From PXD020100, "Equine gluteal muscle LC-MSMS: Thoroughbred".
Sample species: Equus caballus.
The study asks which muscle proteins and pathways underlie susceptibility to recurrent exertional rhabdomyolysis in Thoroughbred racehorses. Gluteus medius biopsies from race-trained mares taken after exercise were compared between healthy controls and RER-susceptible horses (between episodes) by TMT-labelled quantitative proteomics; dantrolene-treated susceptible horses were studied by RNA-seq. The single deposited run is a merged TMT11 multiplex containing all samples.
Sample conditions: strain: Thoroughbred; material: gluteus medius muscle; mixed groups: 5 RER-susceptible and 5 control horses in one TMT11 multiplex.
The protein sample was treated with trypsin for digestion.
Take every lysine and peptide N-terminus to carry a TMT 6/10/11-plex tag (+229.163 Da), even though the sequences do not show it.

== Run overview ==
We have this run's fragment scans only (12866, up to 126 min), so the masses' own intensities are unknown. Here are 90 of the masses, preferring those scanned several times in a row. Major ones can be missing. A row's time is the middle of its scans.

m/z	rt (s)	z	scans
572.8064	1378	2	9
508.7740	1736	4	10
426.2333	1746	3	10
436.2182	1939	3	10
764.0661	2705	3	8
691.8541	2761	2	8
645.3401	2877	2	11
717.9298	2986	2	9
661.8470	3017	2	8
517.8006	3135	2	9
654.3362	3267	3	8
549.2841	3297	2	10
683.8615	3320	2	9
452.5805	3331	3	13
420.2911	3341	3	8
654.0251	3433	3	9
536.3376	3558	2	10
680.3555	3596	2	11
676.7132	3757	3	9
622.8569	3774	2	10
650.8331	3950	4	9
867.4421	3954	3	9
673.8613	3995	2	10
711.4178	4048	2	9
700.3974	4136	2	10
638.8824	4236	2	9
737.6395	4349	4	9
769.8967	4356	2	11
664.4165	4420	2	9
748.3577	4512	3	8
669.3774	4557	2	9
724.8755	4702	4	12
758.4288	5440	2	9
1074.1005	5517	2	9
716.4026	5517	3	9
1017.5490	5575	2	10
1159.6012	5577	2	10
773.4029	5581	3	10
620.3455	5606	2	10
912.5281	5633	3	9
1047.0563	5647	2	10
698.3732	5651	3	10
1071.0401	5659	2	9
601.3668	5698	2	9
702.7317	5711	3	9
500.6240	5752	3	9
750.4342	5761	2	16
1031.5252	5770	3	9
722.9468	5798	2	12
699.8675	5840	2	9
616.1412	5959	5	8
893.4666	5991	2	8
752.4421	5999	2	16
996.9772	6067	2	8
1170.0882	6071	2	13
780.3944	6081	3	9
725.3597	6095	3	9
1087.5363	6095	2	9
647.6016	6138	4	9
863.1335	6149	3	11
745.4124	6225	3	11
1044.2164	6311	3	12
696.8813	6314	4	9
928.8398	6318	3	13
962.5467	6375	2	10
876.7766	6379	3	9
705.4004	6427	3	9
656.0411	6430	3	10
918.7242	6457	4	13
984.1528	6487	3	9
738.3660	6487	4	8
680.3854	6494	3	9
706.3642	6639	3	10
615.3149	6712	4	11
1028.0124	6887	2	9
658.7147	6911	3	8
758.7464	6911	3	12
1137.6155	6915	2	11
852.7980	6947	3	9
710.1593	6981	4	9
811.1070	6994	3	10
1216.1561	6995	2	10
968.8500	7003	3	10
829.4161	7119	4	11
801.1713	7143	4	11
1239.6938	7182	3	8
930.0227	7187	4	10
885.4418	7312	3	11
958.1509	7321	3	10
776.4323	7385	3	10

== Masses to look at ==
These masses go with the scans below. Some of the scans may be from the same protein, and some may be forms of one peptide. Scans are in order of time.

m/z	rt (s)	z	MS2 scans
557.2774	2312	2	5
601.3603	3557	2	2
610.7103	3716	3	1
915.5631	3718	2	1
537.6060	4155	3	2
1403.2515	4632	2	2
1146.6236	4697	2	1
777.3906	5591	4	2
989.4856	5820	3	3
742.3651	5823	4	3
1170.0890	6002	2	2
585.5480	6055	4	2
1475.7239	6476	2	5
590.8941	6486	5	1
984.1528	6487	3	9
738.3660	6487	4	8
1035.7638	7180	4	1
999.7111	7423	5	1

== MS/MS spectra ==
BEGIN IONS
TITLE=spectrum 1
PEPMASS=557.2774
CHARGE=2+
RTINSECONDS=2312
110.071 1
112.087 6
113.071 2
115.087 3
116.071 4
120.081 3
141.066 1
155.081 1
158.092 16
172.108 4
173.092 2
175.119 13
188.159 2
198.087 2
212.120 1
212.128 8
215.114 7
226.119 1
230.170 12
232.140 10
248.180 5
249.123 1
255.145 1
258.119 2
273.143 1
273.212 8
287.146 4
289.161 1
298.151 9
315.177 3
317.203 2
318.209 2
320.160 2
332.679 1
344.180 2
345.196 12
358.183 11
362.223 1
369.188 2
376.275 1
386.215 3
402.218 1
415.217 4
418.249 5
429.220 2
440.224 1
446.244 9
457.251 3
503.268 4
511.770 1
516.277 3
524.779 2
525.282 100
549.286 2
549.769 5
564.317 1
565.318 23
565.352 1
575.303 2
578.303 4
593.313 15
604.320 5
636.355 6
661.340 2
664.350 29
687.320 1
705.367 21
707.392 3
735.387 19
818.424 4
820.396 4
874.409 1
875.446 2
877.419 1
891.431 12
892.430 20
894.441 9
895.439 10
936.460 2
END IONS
Sequence: DTFAAM[Oxidation]GR (0.99)
Source protein: Myosin light chain 11 (MYL11, A0A9L0RRT1)
Identified fragments:
175.119  y1
232.140  y2
345.196  b1
446.244  b2
593.313  b3
664.350  b4
735.387  b5
158.092  y1-NH3
215.114  y2-NH3
315.177  y3-CH4SO
386.215  y4-CH4SO
457.251  y5-CH4SO
604.320  y6-CH4SO
705.367  y7-CH4SO
575.303  b3-H2O
818.424  b6-CH4SO
875.446  b7-CH4SO
317.203  a1
418.249  a2
565.318  a3
636.355  a4
707.392  a5
525.282  parent-CH4SO^2+
320.160  TFA internal
112.087  imm(R-NH3)
120.081  imm(F)
230.170  intact tag

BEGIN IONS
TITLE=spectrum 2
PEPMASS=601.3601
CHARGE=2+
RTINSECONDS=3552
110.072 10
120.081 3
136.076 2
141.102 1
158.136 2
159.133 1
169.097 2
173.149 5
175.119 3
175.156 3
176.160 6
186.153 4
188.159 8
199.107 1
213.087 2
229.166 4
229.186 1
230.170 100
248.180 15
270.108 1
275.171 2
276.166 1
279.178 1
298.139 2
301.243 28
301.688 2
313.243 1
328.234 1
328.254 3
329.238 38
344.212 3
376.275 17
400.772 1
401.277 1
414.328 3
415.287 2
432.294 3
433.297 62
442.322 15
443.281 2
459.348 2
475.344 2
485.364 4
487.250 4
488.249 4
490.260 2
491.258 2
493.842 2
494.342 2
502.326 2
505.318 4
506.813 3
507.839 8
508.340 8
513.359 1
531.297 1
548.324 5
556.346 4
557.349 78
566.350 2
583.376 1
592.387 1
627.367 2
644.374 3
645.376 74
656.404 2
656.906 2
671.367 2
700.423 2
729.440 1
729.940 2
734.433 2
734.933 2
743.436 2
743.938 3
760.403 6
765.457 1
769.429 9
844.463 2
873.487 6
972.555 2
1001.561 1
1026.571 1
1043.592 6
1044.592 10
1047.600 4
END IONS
Sequence: VLDPDGK (0.99)
Source protein: Myosin light chain 11 (MYL11, A0A9L0RRT1)
Identified fragments:
376.275  y1
433.297  y2
548.324  y3
645.376  y4
760.403  y5
873.487  y6
329.238  b1
442.322  b2
557.349  b3
769.429  b5
415.287  y2-H2O
531.297  y3-NH3
627.367  y4-H2O
301.243  a1
414.328  a2
213.087  DP internal
270.108  PDG internal
230.170  intact tag

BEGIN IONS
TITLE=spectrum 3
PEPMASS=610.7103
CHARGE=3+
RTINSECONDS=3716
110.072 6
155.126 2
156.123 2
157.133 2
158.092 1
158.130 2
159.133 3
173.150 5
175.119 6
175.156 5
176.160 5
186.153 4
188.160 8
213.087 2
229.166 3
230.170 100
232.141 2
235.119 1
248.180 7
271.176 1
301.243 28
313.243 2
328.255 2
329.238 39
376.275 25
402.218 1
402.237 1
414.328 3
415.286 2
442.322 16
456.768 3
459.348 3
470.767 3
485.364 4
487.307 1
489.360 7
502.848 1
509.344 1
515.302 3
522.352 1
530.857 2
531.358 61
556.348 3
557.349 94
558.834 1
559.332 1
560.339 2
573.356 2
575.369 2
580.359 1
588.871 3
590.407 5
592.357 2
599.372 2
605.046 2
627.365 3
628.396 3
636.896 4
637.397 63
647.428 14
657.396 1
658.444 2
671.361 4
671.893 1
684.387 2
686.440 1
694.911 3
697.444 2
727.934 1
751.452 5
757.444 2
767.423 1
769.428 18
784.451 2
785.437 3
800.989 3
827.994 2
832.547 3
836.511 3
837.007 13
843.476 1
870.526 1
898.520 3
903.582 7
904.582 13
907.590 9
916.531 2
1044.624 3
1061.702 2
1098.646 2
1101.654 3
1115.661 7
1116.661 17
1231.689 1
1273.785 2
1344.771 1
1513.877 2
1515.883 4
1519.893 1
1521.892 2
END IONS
Relative to scan 2, this peptide measures about 628.40 Da heavier. Shared peaks include scan 2's b1, b2, b3, b5 and y1. Moved by the same mass: scan 2's y2 to 1061.702 (y6 here), y4 to 1273.785 (y8 here).
Sequence: VLDPDGKGTIK (0.99)
Source protein: Myosin light chain 11 (MYL11, A0A9L0RRT1)
Identified fragments:
376.275  y1
489.360  y2
590.407  y3
647.428  y4
502.848  y5^2+
1061.702  y6
531.358  y6^2+
588.871  y7^2+
1273.785  y8
637.397  y8^2+
694.911  y9^2+
751.452  y10^2+
329.238  b1
442.322  b2
557.349  b3
769.428  b5
592.357  b7^2+
727.934  b10^2+
522.352  y6-H2O^2+
580.359  y7-NH3^2+
628.396  y8-H2O^2+
301.243  a1
414.328  a2
213.087  DP internal
415.286  GK internal
573.356  GKGT internal
627.365  PDGK internal
684.387  PDGKG internal
785.437  PDGKGT internal
230.170  intact tag

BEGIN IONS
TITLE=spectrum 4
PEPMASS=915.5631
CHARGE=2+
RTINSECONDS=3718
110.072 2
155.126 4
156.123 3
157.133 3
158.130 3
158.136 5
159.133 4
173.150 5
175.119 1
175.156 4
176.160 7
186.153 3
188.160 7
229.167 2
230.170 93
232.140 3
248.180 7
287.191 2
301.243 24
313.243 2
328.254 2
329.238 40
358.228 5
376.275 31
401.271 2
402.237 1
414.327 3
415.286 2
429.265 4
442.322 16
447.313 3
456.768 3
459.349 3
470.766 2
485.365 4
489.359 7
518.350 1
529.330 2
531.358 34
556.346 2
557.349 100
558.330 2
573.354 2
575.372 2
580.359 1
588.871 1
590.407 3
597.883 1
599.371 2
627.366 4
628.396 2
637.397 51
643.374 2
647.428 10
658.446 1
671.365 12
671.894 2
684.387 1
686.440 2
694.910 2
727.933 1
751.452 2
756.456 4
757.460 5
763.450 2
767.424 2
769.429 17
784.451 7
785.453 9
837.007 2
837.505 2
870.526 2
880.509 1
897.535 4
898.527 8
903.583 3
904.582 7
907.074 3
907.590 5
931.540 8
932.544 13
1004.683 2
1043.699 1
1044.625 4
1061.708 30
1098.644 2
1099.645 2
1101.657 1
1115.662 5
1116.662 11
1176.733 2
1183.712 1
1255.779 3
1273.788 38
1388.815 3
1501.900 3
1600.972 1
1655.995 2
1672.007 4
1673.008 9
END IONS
Same neutral mass as scan 3, at another charge and at about the same time. Shared peaks include scan 3's y4, y6, y6^2+, y7^2+, y8, y8^2+, y9^2+ and y10^2+.
Sequence: VLDPDGKGTIK (0.99)
Source protein: Myosin light chain 11 (MYL11, A0A9L0RRT1)
Identified fragments:
376.275  y1
489.359  y2
590.407  y3
647.428  y4
1004.683  y5
1061.708  y6
531.358  y6^2+
1176.733  y7
588.871  y7^2+
1273.788  y8
637.397  y8^2+
1388.815  y9
694.910  y9^2+
1501.900  y10
751.452  y10^2+
329.238  b1
442.322  b2
557.349  b3
769.429  b5
1183.712  b7
727.933  b10^2+
1043.699  y6-H2O
580.359  y7-NH3^2+
1255.779  y8-H2O
628.396  y8-H2O^2+
301.243  a1
414.327  a2
415.286  GK internal
573.354  GKGT internal
627.366  PDGK internal
684.387  PDGKG internal
230.170  intact tag
Another precursor seems to contribute: GAAQNIIPASTGAAK, charge 2, m/z 914.53; its peaks: b2 358.228, b3 429.265, y2 447.313, y3 518.350, y4 575.372, b5 671.365, y6 763.450, b6 784.451, b7 897.535, y8 931.540, y9 1044.625

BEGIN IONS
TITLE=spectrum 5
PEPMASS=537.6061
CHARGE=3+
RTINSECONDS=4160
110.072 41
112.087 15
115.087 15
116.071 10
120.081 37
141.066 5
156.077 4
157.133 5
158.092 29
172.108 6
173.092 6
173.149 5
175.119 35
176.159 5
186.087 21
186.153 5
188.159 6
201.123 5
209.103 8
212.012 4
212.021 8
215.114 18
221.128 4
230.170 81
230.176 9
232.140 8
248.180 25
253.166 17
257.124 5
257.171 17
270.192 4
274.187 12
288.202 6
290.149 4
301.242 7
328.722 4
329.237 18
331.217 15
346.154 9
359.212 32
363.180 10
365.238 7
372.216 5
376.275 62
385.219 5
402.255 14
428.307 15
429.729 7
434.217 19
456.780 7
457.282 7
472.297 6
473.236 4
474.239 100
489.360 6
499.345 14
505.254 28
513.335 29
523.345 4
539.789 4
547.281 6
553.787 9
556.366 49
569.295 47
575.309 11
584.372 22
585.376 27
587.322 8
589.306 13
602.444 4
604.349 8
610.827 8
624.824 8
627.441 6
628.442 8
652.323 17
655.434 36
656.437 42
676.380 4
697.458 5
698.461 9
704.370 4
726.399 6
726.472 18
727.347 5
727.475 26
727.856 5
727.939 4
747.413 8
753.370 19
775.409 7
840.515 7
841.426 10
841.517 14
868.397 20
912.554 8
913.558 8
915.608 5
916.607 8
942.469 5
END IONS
Sequence: EDLRDTFAAMGR (0.99)
Source protein: Myosin light chain 11 (MYL11, A0A9L0RRT1)
Identified fragments:
175.119  y1
232.140  y2
363.180  y3
434.217  y4
505.254  y5
652.323  y6
753.370  y7
868.397  y8
569.295  y10^2+
359.212  b1
474.239  b2
587.322  b3
372.216  b4^2+
429.729  b5^2+
553.787  b7^2+
589.306  b8^2+
624.824  b9^2+
158.092  y1-NH3
215.114  y2-NH3
346.154  y3-NH3
726.399  b4-NH3
841.426  b5-NH3
942.469  b6-NH3
331.217  a1
290.149  FAA internal
385.219  DLR internal
112.087  imm(R-NH3)
120.081  imm(F)
230.170  intact tag
Another precursor seems to contribute: VVAGVANALAHK, charge 3, m/z 536.67; its peaks: y1 376.275, b2 428.307, b3 499.345, y2 513.335, b4 556.366, y3 584.372, b5 655.434, y4 697.458, b6 726.472, b7 840.515

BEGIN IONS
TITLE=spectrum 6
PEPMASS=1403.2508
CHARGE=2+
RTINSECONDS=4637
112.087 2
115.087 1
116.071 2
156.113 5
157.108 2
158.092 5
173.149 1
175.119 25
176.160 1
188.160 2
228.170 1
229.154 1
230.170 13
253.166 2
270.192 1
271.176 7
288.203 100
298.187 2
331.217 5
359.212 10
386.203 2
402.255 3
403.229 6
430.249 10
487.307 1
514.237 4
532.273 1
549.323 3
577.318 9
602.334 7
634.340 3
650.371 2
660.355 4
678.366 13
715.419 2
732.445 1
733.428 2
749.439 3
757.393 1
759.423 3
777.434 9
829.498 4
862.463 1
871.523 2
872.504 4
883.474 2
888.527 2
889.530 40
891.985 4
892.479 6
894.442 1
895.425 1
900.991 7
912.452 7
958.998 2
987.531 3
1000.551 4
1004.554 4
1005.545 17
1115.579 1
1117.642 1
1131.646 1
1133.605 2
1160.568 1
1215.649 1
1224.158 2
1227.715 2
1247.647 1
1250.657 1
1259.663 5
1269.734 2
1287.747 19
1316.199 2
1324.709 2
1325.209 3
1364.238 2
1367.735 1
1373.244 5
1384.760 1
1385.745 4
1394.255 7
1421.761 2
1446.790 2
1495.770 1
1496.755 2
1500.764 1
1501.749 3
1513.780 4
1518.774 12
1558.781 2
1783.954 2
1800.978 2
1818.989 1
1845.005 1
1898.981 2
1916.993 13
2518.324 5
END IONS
Sequence: EAFTVIDQNRDGIIDKEDLR (0.99)
Source protein: Myosin light chain 11 (MYL11, A0A9L0RRT1)
Identified fragments:
175.119  y1
288.203  y2
403.229  y3
532.273  y4
889.530  y5
1004.554  y6
1117.642  y7
1287.747  y9
1800.978  y13
900.991  y13^2+
1224.158  y19^2+
359.212  b1
430.249  b2
577.318  b3
678.366  b4
777.434  b5
1005.545  b7
1133.605  b8
1247.647  b9
1518.774  b11
1916.993  b15
958.998  b15^2+
2518.324  b18
1259.663  b18^2+
1316.199  b19^2+
157.108  y1-H2O
158.092  y1-NH3
270.192  y2-H2O
271.176  y2-NH3
386.203  y3-NH3
871.523  y5-H2O
1269.734  y9-H2O
1384.760  y10-H2O
891.985  y13-H2O^2+
1215.649  y19-NH3^2+
660.355  b4-H2O
759.423  b5-H2O
872.504  b6-H2O
987.531  b7-H2O
1385.745  b10-H2O
1500.764  b11-H2O
1501.749  b11-NH3
1558.781  b12-NH3
1783.954  b14-H2O
892.479  b14-H2O^2+
1898.981  b15-H2O
1250.657  b18-H2O^2+
331.217  a1
402.255  a2
549.323  a3
650.371  a4
749.439  a5
1394.255  parent-H2O^2+
487.307  KE internal
514.237  DQNR internal
602.334  DKE internal
715.419  IDKE internal
112.087  imm(R-NH3)
230.170  intact tag

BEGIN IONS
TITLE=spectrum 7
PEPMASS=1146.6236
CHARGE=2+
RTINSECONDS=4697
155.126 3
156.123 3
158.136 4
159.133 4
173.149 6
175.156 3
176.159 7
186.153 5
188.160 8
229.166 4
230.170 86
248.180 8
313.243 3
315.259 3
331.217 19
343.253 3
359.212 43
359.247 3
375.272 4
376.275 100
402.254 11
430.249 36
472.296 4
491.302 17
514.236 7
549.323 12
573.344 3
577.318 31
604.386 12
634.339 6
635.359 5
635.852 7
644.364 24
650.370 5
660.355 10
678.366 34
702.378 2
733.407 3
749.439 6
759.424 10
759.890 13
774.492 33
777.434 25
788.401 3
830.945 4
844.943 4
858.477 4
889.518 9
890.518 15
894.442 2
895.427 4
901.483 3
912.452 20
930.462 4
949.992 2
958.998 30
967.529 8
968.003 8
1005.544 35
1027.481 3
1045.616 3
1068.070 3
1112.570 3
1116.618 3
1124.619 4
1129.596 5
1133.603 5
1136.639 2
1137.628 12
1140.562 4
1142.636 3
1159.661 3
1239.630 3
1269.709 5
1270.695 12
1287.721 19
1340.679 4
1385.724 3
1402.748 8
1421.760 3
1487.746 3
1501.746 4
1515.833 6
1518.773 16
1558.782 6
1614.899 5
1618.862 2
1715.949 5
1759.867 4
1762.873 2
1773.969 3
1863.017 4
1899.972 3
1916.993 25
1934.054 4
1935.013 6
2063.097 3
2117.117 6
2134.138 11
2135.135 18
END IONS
Compared with scan 6, the neutral mass is about 513.25 Da lighter. Recurring here: scan 6's b3, b4, b5, b7, b8, b11, b15 and b15^2+. Shifted by that mass: scan 6's y5 to 376.275 (y1 here), y6 to 491.302 (y2 here), y7 to 604.386 (y3 here), y9 to 774.492 (y5 here), y13 to 1287.721 (y9 here).
Sequence: EAFTVIDQNRDGIIDK (0.99)
Source protein: Myosin light chain 11 (MYL11, A0A9L0RRT1)
Identified fragments:
376.275  y1
491.302  y2
604.386  y3
774.492  y5
889.518  y6
1045.616  y7
1159.661  y8
1287.721  y9
644.364  y9^2+
1402.748  y10
1515.833  y11
1614.899  y12
1715.949  y13
858.477  y13^2+
1863.017  y14
1934.054  y15
967.529  y15^2+
359.212  b1
430.249  b2
577.318  b3
678.366  b4
777.434  b5
890.518  b6
1005.544  b7
1133.603  b8
702.378  b10^2+
1518.773  b11
759.890  b11^2+
788.401  b12^2+
844.943  b13^2+
901.483  b14^2+
1916.993  b15
958.998  b15^2+
359.247  y1-NH3
1142.636  y8-NH3
1269.709  y9-H2O
1270.695  y9-NH3
635.359  y9-H2O^2+
635.852  y9-NH3^2+
660.355  b4-H2O
759.424  b5-H2O
1385.724  b10-H2O
1501.746  b11-NH3
1899.972  b15-NH3
949.992  b15-H2O^2+
331.217  a1
402.254  a2
549.323  a3
650.370  a4
749.439  a5
1137.628  parent-H2O^2+
514.236  DQNR internal
230.170  intact tag

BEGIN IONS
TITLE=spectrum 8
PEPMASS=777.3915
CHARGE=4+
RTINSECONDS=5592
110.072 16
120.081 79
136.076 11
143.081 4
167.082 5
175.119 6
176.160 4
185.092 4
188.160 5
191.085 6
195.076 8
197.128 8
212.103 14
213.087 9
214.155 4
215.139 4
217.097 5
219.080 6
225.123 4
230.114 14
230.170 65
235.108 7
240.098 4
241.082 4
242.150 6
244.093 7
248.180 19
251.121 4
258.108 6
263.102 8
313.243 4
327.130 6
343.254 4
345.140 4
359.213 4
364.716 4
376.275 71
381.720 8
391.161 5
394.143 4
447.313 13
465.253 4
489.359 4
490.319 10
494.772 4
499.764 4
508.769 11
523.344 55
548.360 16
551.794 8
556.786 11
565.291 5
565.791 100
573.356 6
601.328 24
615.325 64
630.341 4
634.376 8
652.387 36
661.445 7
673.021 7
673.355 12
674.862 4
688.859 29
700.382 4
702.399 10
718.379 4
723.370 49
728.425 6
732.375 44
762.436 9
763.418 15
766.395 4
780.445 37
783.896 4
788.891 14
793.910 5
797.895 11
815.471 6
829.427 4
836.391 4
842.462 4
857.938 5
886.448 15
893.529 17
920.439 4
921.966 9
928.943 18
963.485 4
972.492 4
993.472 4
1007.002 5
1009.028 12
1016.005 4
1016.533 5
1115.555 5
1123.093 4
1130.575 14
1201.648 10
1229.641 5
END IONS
Sequence: RAAAEGGSSNVFSMFDQTQIQEFK (0.99)
Source protein: Myosin light chain 11 (MYL11, A0A9L0RRT1)
Identified fragments:
376.275  y1
523.344  y2
652.387  y3
780.445  y4
893.529  y5
728.425  b5
364.716  b5^2+
842.462  b7
465.253  b8^2+
1016.533  b9
508.769  b9^2+
1130.575  b10
565.791  b10^2+
1229.641  b11
615.325  b11^2+
688.859  b12^2+
732.375  b13^2+
797.895  b14^2+
928.943  b16^2+
634.376  y3-H2O
762.436  y4-H2O
763.418  y4-NH3
381.720  y4-H2O^2+
499.764  b9-H2O^2+
556.786  b10-H2O^2+
723.370  b13-H2O^2+
788.891  b14-H2O^2+
1201.648  a11
143.081  AA internal
191.085  SM-CO internal
212.103  QT-H2O internal
214.155  QI-CO internal
217.097  FS-H2O internal
219.080  SM internal
230.114  QT internal
235.108  FS internal
240.098  QE-H2O internal
242.150  QI internal
244.093  DQ internal
258.108  QE internal
263.102  FD internal
327.130  DQT-H2O internal
345.140  DQT internal
391.161  FDQ internal
394.143  MFD internal
120.081  imm(F)
230.170  intact tag

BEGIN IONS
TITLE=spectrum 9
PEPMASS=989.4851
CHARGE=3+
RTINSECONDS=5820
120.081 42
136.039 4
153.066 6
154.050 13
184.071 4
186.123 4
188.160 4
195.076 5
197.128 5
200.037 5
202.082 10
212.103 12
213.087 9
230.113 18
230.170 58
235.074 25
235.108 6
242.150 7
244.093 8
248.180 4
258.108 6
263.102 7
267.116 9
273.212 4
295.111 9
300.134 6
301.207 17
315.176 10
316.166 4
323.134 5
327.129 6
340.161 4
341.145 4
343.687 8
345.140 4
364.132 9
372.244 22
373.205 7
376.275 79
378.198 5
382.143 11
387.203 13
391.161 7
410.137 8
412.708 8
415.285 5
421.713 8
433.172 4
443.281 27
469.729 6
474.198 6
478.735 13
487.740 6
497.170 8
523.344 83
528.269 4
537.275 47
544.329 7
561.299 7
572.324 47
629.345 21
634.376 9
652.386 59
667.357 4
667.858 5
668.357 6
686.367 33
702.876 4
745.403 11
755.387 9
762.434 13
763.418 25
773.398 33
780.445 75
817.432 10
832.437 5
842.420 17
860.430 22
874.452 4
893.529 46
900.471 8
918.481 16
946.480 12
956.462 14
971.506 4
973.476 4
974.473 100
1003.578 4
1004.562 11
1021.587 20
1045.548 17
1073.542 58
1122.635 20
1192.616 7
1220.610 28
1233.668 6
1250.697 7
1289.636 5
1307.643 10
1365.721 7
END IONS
Against scan 8, this peptide measures about 140.10 Da lighter. Recurring here: that scan's y1, y2, y3, y4 and y5.
Sequence: AAAEGGSSNVFSM[Oxidation]FDQTQIQEFK (0.99)
Source protein: Myosin light chain 11 (MYL11, A0A9L0RRT1)
Identified fragments:
376.275  y1
523.344  y2
652.386  y3
780.445  y4
893.529  y5
1021.587  y6
1122.635  y7
1250.697  y8
1365.721  y9
301.207  b1
372.244  b2
443.281  b3
572.324  b4
629.345  b5
686.367  b6
773.398  b7
860.430  b8
974.473  b9
1073.542  b10
1220.610  b11
1307.643  b12
634.376  y3-H2O
762.434  y4-H2O
763.418  y4-NH3
1003.578  y6-H2O
1004.562  y6-NH3
1233.668  y8-NH3
668.357  b6-H2O
755.387  b7-H2O
842.420  b8-H2O
956.462  b9-H2O
1289.636  b12-H2O
273.212  a1
415.285  a3
544.329  a4
745.403  a7
832.437  a8
946.480  a9
1045.548  a10
1192.616  a11
184.071  SN-H2O internal
202.082  SN internal
212.103  QT-H2O internal
230.113  QT internal
235.074  SM[Oxidation] internal
235.108  FS internal
242.150  QI internal
244.093  DQ internal
258.108  QE internal
263.102  FD internal
267.116  M[Oxidation]F-CO internal
295.111  M[Oxidation]F internal
327.129  DQT-H2O internal
345.140  DQT internal
364.132  FSM[Oxidation]-H2O internal
382.143  FSM[Oxidation] internal
391.161  FDQ internal
410.137  M[Oxidation]FD internal
497.170  SM[Oxidation]FD internal
120.081  imm(F)
230.170  intact tag

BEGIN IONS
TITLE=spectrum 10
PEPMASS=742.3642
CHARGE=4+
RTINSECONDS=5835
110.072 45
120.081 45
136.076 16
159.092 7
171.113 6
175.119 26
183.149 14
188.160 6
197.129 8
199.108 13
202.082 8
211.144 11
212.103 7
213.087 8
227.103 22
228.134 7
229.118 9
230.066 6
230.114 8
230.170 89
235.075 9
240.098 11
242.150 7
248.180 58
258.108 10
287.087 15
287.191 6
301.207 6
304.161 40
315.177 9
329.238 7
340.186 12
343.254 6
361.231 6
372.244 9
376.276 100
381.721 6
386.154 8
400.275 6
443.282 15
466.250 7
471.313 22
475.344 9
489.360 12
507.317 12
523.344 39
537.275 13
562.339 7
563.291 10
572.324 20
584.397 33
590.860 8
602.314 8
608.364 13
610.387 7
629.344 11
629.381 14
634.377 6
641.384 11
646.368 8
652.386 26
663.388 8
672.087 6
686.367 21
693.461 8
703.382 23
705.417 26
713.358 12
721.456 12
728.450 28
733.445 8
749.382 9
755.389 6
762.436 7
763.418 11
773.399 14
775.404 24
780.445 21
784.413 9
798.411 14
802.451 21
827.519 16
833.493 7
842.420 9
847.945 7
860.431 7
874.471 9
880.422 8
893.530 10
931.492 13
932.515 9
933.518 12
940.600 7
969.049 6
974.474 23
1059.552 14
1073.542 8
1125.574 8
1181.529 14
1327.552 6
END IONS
The same neutral mass as scan 9, in a different charge state and at about the same time. Recurring here: that scan's b8, b9, b10, y1, y2, y3, y4 and y5.
Sequence: AAAEGGSSNVFSM[Oxidation]FDQTQIQEFK (0.99)
Source protein: Myosin light chain 11 (MYL11, A0A9L0RRT1)
Identified fragments:
376.276  y1
523.344  y2
652.386  y3
780.445  y4
893.530  y5
301.207  b1
372.244  b2
443.282  b3
572.324  b4
629.344  b5
686.367  b6
773.399  b7
860.431  b8
974.474  b9
1073.542  b10
634.377  y3-H2O
762.436  y4-H2O
763.418  y4-NH3
381.721  y4-H2O^2+
755.389  b7-H2O
842.420  b8-H2O
202.082  GGS internal
240.098  AEG-H2O internal
258.108  AEG internal
120.081  imm(F)
230.170  intact tag

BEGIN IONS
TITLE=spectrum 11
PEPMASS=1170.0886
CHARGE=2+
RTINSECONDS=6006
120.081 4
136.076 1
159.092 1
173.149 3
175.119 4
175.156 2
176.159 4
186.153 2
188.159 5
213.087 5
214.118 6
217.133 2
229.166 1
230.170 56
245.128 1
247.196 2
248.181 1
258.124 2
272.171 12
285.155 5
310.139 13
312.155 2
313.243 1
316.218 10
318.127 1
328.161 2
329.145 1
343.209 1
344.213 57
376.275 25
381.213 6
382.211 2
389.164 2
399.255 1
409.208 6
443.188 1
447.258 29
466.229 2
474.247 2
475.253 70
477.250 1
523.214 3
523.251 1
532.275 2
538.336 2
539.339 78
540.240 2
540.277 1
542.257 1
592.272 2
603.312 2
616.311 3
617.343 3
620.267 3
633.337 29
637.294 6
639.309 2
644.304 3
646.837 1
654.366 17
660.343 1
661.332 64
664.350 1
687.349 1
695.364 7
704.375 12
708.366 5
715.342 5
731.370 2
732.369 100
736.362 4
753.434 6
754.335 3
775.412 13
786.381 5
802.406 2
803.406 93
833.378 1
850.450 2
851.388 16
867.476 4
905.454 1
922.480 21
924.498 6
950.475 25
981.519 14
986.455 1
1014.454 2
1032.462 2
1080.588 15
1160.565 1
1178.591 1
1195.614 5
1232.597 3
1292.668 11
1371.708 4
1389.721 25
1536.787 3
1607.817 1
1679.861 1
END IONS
Sequence: NMWAAFPPDVGGNVDYK (0.99)
Source protein: Myosin light chain 11 (MYL11, A0A9L0RRT1)
Identified fragments:
376.275  y1
539.339  y2
654.366  y3
753.434  y4
867.476  y5
924.498  y6
981.519  y7
1080.588  y8
1195.614  y9
1292.668  y10
646.837  y10^2+
1389.721  y11
695.364  y11^2+
1536.787  y12
1607.817  y13
344.213  b1
475.253  b2
661.332  b3
732.369  b4
803.406  b5
950.475  b6
850.450  y5-NH3
1178.591  y9-NH3
1371.708  y11-H2O
644.304  b3-NH3
715.342  b4-NH3
786.381  b5-NH3
316.218  a1
447.258  a2
633.337  a3
704.375  a4
775.412  a5
922.480  a6
213.087  PD internal
214.118  NV internal
217.133  FP-CO internal
245.128  FP internal
258.124  WA internal
310.139  PPD internal
312.155  PDV internal
318.127  MW internal
328.161  VGGN internal
329.145  NVD internal
389.164  MWA internal
409.208  PPDV internal
466.229  PPDVG internal
523.251  PPDVGG internal
540.240  PDVGGN internal
120.081  imm(F)
136.076  imm(Y)
159.092  imm(W)
230.170  intact tag

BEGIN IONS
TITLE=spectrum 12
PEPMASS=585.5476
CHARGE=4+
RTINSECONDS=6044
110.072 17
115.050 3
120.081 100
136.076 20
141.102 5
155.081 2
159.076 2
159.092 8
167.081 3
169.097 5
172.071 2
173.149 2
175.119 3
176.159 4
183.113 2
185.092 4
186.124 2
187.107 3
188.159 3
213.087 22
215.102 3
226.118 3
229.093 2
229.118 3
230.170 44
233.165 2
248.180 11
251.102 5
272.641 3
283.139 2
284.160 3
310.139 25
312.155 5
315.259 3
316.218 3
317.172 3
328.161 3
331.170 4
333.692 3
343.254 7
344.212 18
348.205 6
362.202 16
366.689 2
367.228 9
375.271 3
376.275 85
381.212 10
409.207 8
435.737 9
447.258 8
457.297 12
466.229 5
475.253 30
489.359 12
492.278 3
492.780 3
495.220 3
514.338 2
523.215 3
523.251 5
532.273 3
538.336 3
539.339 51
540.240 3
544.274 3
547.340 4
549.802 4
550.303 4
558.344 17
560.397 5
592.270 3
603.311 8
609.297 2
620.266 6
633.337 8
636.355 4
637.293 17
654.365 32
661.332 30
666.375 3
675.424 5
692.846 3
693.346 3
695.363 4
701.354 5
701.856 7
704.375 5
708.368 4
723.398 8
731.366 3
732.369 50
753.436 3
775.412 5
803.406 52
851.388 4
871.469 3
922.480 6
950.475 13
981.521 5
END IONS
The same neutral mass as scan 11, at another charge. Shared peaks include scan 11's b5, b6, y1, y2, y3, y4, y7 and y11^2+.
Sequence: NMWAAFPPDVGGNVDYK (0.99)
Source protein: Myosin light chain 11 (MYL11, A0A9L0RRT1)
Identified fragments:
376.275  y1
539.339  y2
654.365  y3
753.436  y4
981.521  y7
695.363  y11^2+
344.212  b1
475.253  b2
661.332  b3
732.369  b4
803.406  b5
950.475  b6
636.355  y3-H2O
316.218  a1
447.258  a2
633.337  a3
704.375  a4
775.412  a5
922.480  a6
115.050  GG internal
172.071  GN internal
185.092  PD-CO internal
187.107  DV-CO internal
213.087  PD internal
215.102  DV internal
229.093  GGN internal
310.139  PPD internal
312.155  PDV internal
328.161  VGGN internal
409.207  PPDV internal
466.229  PPDVG internal
523.251  PPDVGG internal
540.240  PDVGGN internal
120.081  imm(F)
136.076  imm(Y)
159.092  imm(W)
230.170  intact tag

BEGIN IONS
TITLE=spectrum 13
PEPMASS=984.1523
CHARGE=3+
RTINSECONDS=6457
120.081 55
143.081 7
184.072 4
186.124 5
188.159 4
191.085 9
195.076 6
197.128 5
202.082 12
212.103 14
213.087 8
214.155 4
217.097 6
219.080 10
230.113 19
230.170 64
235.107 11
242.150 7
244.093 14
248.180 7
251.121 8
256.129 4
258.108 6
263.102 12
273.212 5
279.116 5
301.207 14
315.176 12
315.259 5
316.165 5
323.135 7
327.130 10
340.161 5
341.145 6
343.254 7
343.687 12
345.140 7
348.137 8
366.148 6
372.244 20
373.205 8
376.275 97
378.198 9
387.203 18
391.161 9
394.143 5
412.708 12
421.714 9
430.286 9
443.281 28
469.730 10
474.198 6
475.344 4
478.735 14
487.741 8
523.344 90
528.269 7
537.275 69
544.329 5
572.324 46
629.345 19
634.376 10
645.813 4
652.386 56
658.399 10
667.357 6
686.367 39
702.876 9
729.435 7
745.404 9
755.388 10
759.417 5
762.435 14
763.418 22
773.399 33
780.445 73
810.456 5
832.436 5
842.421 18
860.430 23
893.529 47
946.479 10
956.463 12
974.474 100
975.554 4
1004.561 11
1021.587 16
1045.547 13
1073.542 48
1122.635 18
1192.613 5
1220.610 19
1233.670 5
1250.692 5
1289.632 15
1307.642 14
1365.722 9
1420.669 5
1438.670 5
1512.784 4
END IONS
Against scan 10, the neutral mass is about 15.99 Da lighter. Shared peaks include that scan's b8, b9, b10, y1, y2, y3, y4 and y5.
Sequence: AAAEGGSSNVFSMFDQTQIQEFK (0.99)
Source protein: Myosin light chain 11 (MYL11, A0A9L0RRT1)
Identified fragments:
376.275  y1
523.344  y2
652.386  y3
780.445  y4
893.529  y5
1021.587  y6
1122.635  y7
1250.692  y8
1365.722  y9
1512.784  y10
301.207  b1
372.244  b2
443.281  b3
572.324  b4
629.345  b5
686.367  b6
773.399  b7
860.430  b8
974.474  b9
1073.542  b10
1220.610  b11
1307.642  b12
1438.670  b13
634.376  y3-H2O
762.435  y4-H2O
763.418  y4-NH3
1004.561  y6-NH3
1233.670  y8-NH3
755.388  b7-H2O
842.421  b8-H2O
956.463  b9-H2O
1289.632  b12-H2O
1420.669  b13-H2O
273.212  a1
544.329  a4
745.404  a7
832.436  a8
946.479  a9
1045.547  a10
1192.613  a11
143.081  AA internal
184.072  SN-H2O internal
191.085  SM-CO internal
202.082  SN internal
212.103  QT-H2O internal
214.155  QI-CO internal
217.097  FS-H2O internal
219.080  SM internal
230.113  QT internal
235.107  FS internal
242.150  QI internal
244.093  DQ internal
251.121  MF-CO internal
258.108  QE internal
263.102  FD internal
279.116  MF internal
327.130  DQT-H2O internal
345.140  DQT internal
348.137  FSM-H2O internal
366.148  FSM internal
391.161  FDQ internal
394.143  MFD internal
120.081  imm(F)
230.170  intact tag

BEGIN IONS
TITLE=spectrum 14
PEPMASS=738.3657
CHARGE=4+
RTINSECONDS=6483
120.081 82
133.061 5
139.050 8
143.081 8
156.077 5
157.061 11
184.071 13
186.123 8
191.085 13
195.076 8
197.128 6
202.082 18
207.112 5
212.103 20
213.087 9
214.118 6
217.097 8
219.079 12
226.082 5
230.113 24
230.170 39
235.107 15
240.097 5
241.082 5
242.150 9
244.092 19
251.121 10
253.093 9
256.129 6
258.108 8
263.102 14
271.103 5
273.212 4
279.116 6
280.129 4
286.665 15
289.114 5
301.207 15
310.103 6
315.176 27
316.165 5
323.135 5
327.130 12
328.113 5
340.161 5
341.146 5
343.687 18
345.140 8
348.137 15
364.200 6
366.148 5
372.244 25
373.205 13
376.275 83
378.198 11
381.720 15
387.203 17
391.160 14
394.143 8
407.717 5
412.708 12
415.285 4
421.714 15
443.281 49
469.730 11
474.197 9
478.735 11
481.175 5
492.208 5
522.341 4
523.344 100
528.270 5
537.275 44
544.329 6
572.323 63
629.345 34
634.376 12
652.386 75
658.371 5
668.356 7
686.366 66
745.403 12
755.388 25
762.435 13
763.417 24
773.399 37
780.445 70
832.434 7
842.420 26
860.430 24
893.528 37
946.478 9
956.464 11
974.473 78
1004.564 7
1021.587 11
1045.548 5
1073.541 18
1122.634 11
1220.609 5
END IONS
Same neutral mass as scan 13, in a different charge state and at about the same time. The peaks in common include that scan's b11, y1, y2, y3, y4, y5, y6 and y7.
Sequence: AAAEGGSSNVFSMFDQTQIQEFK (0.99)
Source protein: Myosin light chain 11 (MYL11, A0A9L0RRT1)
Identified fragments:
376.275  y1
523.344  y2
652.386  y3
780.445  y4
893.528  y5
1021.587  y6
1122.634  y7
301.207  b1
372.244  b2
443.281  b3
572.323  b4
629.345  b5
686.366  b6
773.399  b7
860.430  b8
974.473  b9
1073.541  b10
1220.609  b11
634.376  y3-H2O
762.435  y4-H2O
763.417  y4-NH3
381.720  y4-H2O^2+
1004.564  y6-NH3
668.356  b6-H2O
755.388  b7-H2O
842.420  b8-H2O
956.464  b9-H2O
273.212  a1
415.285  a3
544.329  a4
658.371  a6
745.403  a7
832.434  a8
946.478  a9
1045.548  a10
143.081  AA internal
184.071  SN-H2O internal
186.123  NV-CO internal
191.085  SM-CO internal
202.082  SN internal
207.112  FS-CO internal
212.103  QT-H2O internal
214.118  NV internal
217.097  FS-H2O internal
219.079  SM internal
230.113  QT internal
235.107  FS internal
240.097  QE-H2O internal
242.150  QI internal
244.092  DQ internal
251.121  MF-CO internal
258.108  QE internal
263.102  FD internal
271.103  SSN-H2O internal
279.116  MF internal
289.114  SSN internal
327.130  DQT-H2O internal
345.140  DQT internal
348.137  FSM-H2O internal
366.148  FSM internal
391.160  FDQ internal
394.143  MFD internal
481.175  SMFD internal
492.208  FDQT internal
120.081  imm(F)
230.170  intact tag

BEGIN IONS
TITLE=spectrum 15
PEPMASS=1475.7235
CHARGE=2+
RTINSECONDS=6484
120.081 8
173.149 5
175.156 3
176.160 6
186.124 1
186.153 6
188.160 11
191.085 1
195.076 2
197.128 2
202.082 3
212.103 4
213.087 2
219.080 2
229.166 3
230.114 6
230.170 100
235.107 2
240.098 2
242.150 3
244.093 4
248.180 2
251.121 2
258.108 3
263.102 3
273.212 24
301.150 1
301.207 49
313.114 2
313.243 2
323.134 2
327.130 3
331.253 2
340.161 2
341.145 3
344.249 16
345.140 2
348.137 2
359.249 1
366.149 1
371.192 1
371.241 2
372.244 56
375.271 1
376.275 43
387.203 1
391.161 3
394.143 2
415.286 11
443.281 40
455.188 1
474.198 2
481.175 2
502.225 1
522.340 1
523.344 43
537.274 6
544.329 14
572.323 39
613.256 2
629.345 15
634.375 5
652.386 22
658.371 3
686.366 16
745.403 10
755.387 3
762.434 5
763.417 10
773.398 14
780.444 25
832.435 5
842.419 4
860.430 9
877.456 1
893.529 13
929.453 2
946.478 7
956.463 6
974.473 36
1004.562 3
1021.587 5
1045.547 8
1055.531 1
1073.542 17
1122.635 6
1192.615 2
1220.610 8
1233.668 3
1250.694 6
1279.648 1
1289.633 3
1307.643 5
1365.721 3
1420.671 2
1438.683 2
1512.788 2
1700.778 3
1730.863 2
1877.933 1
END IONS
Same neutral mass as scan 14, at another charge and at about the same time. Shared peaks include scan 14's b11, y1, y2, y3, y4, y5, y6 and y7.
Sequence: AAAEGGSSNVFSMFDQTQIQEFK (0.99)
Source protein: Myosin light chain 11 (MYL11, A0A9L0RRT1)
Identified fragments:
376.275  y1
523.344  y2
652.386  y3
780.444  y4
893.529  y5
1021.587  y6
1122.635  y7
1250.694  y8
1365.721  y9
1512.788  y10
1730.863  y12
1877.933  y13
301.207  b1
372.244  b2
443.281  b3
572.323  b4
629.345  b5
686.366  b6
773.398  b7
860.430  b8
974.473  b9
1073.542  b10
1220.610  b11
1307.643  b12
1438.683  b13
1700.778  b15
359.249  y1-NH3
634.375  y3-H2O
762.434  y4-H2O
763.417  y4-NH3
1004.562  y6-NH3
1233.668  y8-NH3
755.387  b7-H2O
842.419  b8-H2O
956.463  b9-H2O
1055.531  b10-H2O
1289.633  b12-H2O
1420.671  b13-H2O
273.212  a1
344.249  a2
415.286  a3
544.329  a4
658.371  a6
745.403  a7
832.435  a8
946.478  a9
1045.547  a10
1192.615  a11
1279.648  a12
191.085  SM-CO internal
202.082  SN internal
212.103  QT-H2O internal
219.080  SM internal
230.114  QT internal
235.107  FS internal
240.098  QE-H2O internal
242.150  QI internal
244.093  DQ internal
258.108  QE internal
263.102  FD internal
301.150  SNV internal
327.130  DQT-H2O internal
345.140  DQT internal
348.137  FSM-H2O internal
366.149  FSM internal
371.192  IQE internal
391.161  FDQ internal
394.143  MFD internal
481.175  SMFD internal
120.081  imm(F)
230.170  intact tag

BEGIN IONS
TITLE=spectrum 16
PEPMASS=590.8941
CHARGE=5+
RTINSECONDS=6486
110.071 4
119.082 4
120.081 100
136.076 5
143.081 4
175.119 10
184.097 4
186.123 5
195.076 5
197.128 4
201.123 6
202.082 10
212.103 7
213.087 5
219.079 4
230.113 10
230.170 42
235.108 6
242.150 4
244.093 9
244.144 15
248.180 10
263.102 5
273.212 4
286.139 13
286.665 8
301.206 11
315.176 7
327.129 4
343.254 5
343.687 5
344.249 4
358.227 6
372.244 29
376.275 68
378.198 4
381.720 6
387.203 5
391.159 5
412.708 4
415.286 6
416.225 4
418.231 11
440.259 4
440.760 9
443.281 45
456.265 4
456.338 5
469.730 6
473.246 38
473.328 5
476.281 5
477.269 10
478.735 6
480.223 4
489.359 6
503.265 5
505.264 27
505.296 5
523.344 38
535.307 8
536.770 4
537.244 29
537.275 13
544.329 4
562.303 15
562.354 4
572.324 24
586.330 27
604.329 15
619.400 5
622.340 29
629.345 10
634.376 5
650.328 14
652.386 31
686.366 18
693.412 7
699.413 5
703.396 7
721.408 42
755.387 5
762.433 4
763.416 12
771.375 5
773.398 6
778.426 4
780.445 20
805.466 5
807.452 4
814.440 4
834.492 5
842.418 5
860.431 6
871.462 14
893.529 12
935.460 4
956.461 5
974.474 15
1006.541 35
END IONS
Same neutral mass as scan 14, in a different charge state and at about the same time. Shared peaks include that scan's b7, b8, b9, y1, y2, y3, y4 and y5.
Sequence: AAAEGGSSNVFSMFDQTQIQEFK (0.99)
Source protein: Myosin light chain 11 (MYL11, A0A9L0RRT1)
Identified fragments:
376.275  y1
523.344  y2
652.386  y3
780.445  y4
893.529  y5
301.206  b1
372.244  b2
443.281  b3
572.324  b4
629.345  b5
686.366  b6
773.398  b7
860.431  b8
974.474  b9
634.376  y3-H2O
762.433  y4-H2O
763.416  y4-NH3
381.720  y4-H2O^2+
755.387  b7-H2O
842.418  b8-H2O
956.461  b9-H2O
273.212  a1
344.249  a2
415.286  a3
544.329  a4
143.081  AA internal
202.082  SN internal
212.103  QT-H2O internal
219.079  SM internal
230.113  QT internal
235.108  FS internal
242.150  QI internal
244.093  DQ internal
263.102  FD internal
391.159  FDQ internal
120.081  imm(F)
230.170  intact tag

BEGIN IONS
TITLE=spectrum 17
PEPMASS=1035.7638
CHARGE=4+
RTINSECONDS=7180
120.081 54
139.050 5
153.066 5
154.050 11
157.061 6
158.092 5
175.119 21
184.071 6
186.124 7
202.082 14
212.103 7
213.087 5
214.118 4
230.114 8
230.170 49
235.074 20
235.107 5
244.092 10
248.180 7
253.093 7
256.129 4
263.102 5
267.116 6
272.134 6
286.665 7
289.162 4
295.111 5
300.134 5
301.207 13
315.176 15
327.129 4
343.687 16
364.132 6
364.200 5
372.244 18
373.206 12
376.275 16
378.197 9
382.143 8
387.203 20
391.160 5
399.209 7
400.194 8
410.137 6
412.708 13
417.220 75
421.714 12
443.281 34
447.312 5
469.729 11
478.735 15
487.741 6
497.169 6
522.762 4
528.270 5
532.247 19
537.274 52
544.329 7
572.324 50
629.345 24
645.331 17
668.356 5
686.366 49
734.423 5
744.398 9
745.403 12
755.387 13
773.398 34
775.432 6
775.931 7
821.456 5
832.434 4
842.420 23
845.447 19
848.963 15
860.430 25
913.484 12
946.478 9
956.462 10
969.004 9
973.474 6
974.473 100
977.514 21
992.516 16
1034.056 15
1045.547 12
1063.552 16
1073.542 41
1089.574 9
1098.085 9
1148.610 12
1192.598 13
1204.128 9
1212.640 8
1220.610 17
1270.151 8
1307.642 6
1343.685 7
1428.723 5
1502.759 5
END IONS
Against scan 9, this peptide measures about 1173.59 Da heavier. The peaks in common include that scan's b5, b6, b7, b8, b9, b10, b11 and b12.
Sequence: AAAEGGSSNVFSM[Oxidation]FDQTQIQEFKEAFTVIDQNR (0.99)
Source protein: Myosin light chain 11 (MYL11, A0A9L0RRT1)
Identified fragments:
175.119  y1
289.162  y2
417.220  y3
532.247  y4
645.331  y5
744.398  y6
845.447  y7
992.516  y8
1063.552  y9
1192.598  y10
775.432  y11^2+
848.963  y12^2+
913.484  y13^2+
977.514  y14^2+
1034.056  y15^2+
1098.085  y16^2+
1148.610  y17^2+
1212.640  y18^2+
1270.151  y19^2+
1343.685  y20^2+
301.207  b1
372.244  b2
443.281  b3
572.324  b4
629.345  b5
686.366  b6
773.398  b7
860.430  b8
974.473  b9
1073.542  b10
1220.610  b11
1307.642  b12
158.092  y1-NH3
272.134  y2-NH3
399.209  y3-H2O
400.194  y3-NH3
1045.547  y9-H2O
969.004  y14-NH3^2+
1089.574  y16-NH3^2+
1204.128  y18-NH3^2+
668.356  b6-H2O
755.387  b7-H2O
842.420  b8-H2O
956.462  b9-H2O
544.329  a4
745.403  a7
832.434  a8
946.478  a9
184.071  SN-H2O internal
186.124  NV-CO internal
202.082  SN internal
212.103  QT-H2O internal
214.118  NV internal
230.114  QT internal
235.074  SM[Oxidation] internal
235.107  FS internal
244.092  DQ internal
263.102  FD internal
267.116  M[Oxidation]F-CO internal
295.111  M[Oxidation]F internal
364.132  FSM[Oxidation]-H2O internal
382.143  FSM[Oxidation] internal
391.160  FDQ internal
410.137  M[Oxidation]FD internal
497.169  SM[Oxidation]FD internal
120.081  imm(F)
230.170  intact tag
775.931  y11^2+ isotope

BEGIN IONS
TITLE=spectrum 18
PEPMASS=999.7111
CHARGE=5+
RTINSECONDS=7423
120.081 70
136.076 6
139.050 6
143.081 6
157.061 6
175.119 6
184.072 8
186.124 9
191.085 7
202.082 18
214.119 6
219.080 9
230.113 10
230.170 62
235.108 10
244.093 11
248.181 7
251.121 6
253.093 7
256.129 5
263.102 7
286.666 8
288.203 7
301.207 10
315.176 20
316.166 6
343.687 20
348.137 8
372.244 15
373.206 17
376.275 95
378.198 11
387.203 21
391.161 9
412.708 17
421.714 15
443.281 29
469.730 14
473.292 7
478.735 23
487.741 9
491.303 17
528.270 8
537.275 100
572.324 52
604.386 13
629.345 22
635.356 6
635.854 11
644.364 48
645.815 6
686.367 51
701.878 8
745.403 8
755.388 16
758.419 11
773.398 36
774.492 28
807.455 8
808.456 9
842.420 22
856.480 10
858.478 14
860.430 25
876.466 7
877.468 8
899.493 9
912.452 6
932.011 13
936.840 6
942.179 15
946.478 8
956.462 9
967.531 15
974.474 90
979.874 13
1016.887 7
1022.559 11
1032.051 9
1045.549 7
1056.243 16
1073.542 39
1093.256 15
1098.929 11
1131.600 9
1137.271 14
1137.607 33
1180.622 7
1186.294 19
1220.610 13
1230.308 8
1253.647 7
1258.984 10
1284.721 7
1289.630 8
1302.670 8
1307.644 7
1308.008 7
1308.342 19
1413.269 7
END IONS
Relative to scan 13, the neutral mass is about 2044.08 Da heavier. The peaks in common include that scan's b6, b7, b8, b9, b10, b11, b12 and y1.
Sequence: AAAEGGSSNVFSMFDQTQIQEFKEAFTVIDQNRDGIIDK (0.99)
Source protein: Myosin light chain 11 (MYL11, A0A9L0RRT1)
Identified fragments:
376.275  y1
491.303  y2
604.386  y3
774.492  y5
644.364  y9^2+
701.878  y10^2+
758.419  y11^2+
858.478  y13^2+
932.011  y14^2+
967.531  y15^2+
1032.051  y16^2+
807.455  y17^3+
856.480  y18^3+
899.493  y19^3+
942.179  y20^3+
979.874  y21^3+
1022.559  y22^3+
1056.243  y23^3+
1098.929  y24^3+
1137.271  y25^3+
1186.294  y26^3+
1258.984  y28^3+
1308.008  y29^3+
301.207  b1
372.244  b2
443.281  b3
572.324  b4
629.345  b5
686.367  b6
773.398  b7
860.430  b8
974.474  b9
1073.542  b10
1220.610  b11
1307.644  b12
473.292  y2-H2O
635.356  y9-H2O^2+
635.854  y9-NH3^2+
755.388  b7-H2O
842.420  b8-H2O
956.462  b9-H2O
1289.630  b12-H2O
745.403  a7
946.478  a9
1045.549  a10
143.081  AA internal
184.072  SN-H2O internal
186.124  NV-CO internal
191.085  SM-CO internal
202.082  SN internal
214.119  NV internal
219.080  SM internal
230.113  QT internal
235.108  FS internal
244.093  DQ internal
263.102  FD internal
391.161  FDQ internal
120.081  imm(F)
230.170  intact tag
1137.607  y25^3+ isotope
1308.342  y29^3+ isotope

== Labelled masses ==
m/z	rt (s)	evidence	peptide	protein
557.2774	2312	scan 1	DTFAAM[Oxidation]GR	MYL11
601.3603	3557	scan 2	VLDPDGK	MYL11
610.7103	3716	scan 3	VLDPDGKGTIK	MYL11
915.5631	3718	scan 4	VLDPDGKGTIK	MYL11
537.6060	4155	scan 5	EDLRDTFAAMGR	MYL11
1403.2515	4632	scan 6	EAFTVIDQNRDGIIDKEDLR	MYL11
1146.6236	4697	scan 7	EAFTVIDQNRDGIIDK	MYL11
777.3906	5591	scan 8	RAAAEGGSSNVFSMFDQTQIQEFK	MYL11
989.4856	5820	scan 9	AAAEGGSSNVFSM[Oxidation]FDQTQIQEFK	MYL11
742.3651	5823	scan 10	AAAEGGSSNVFSM[Oxidation]FDQTQIQEFK	MYL11
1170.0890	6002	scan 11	NMWAAFPPDVGGNVDYK	MYL11
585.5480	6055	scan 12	NMWAAFPPDVGGNVDYK	MYL11
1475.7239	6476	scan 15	AAAEGGSSNVFSMFDQTQIQEFK	MYL11
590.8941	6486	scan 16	AAAEGGSSNVFSMFDQTQIQEFK	MYL11
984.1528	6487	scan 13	AAAEGGSSNVFSMFDQTQIQEFK	MYL11
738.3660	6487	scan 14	AAAEGGSSNVFSMFDQTQIQEFK	MYL11
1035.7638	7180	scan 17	AAAEGGSSNVFSM[Oxidation]FDQTQIQEFKEAFTVIDQNR	MYL11
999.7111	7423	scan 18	AAAEGGSSNVFSMFDQTQIQEFKEAFTVIDQNRDGIIDK	MYL11

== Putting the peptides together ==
- Scans 1, 2, 3, 4, 5, 6, 7, 8, 9, 10, 11, 12, 13, 14, 15, 16, 17 and 18: 11 peptides of Myosin light chain 11 (MYL11, A0A9L0RRT1). These scans cover residues 38-89, 136-146 and 168-184 of its 199 residues.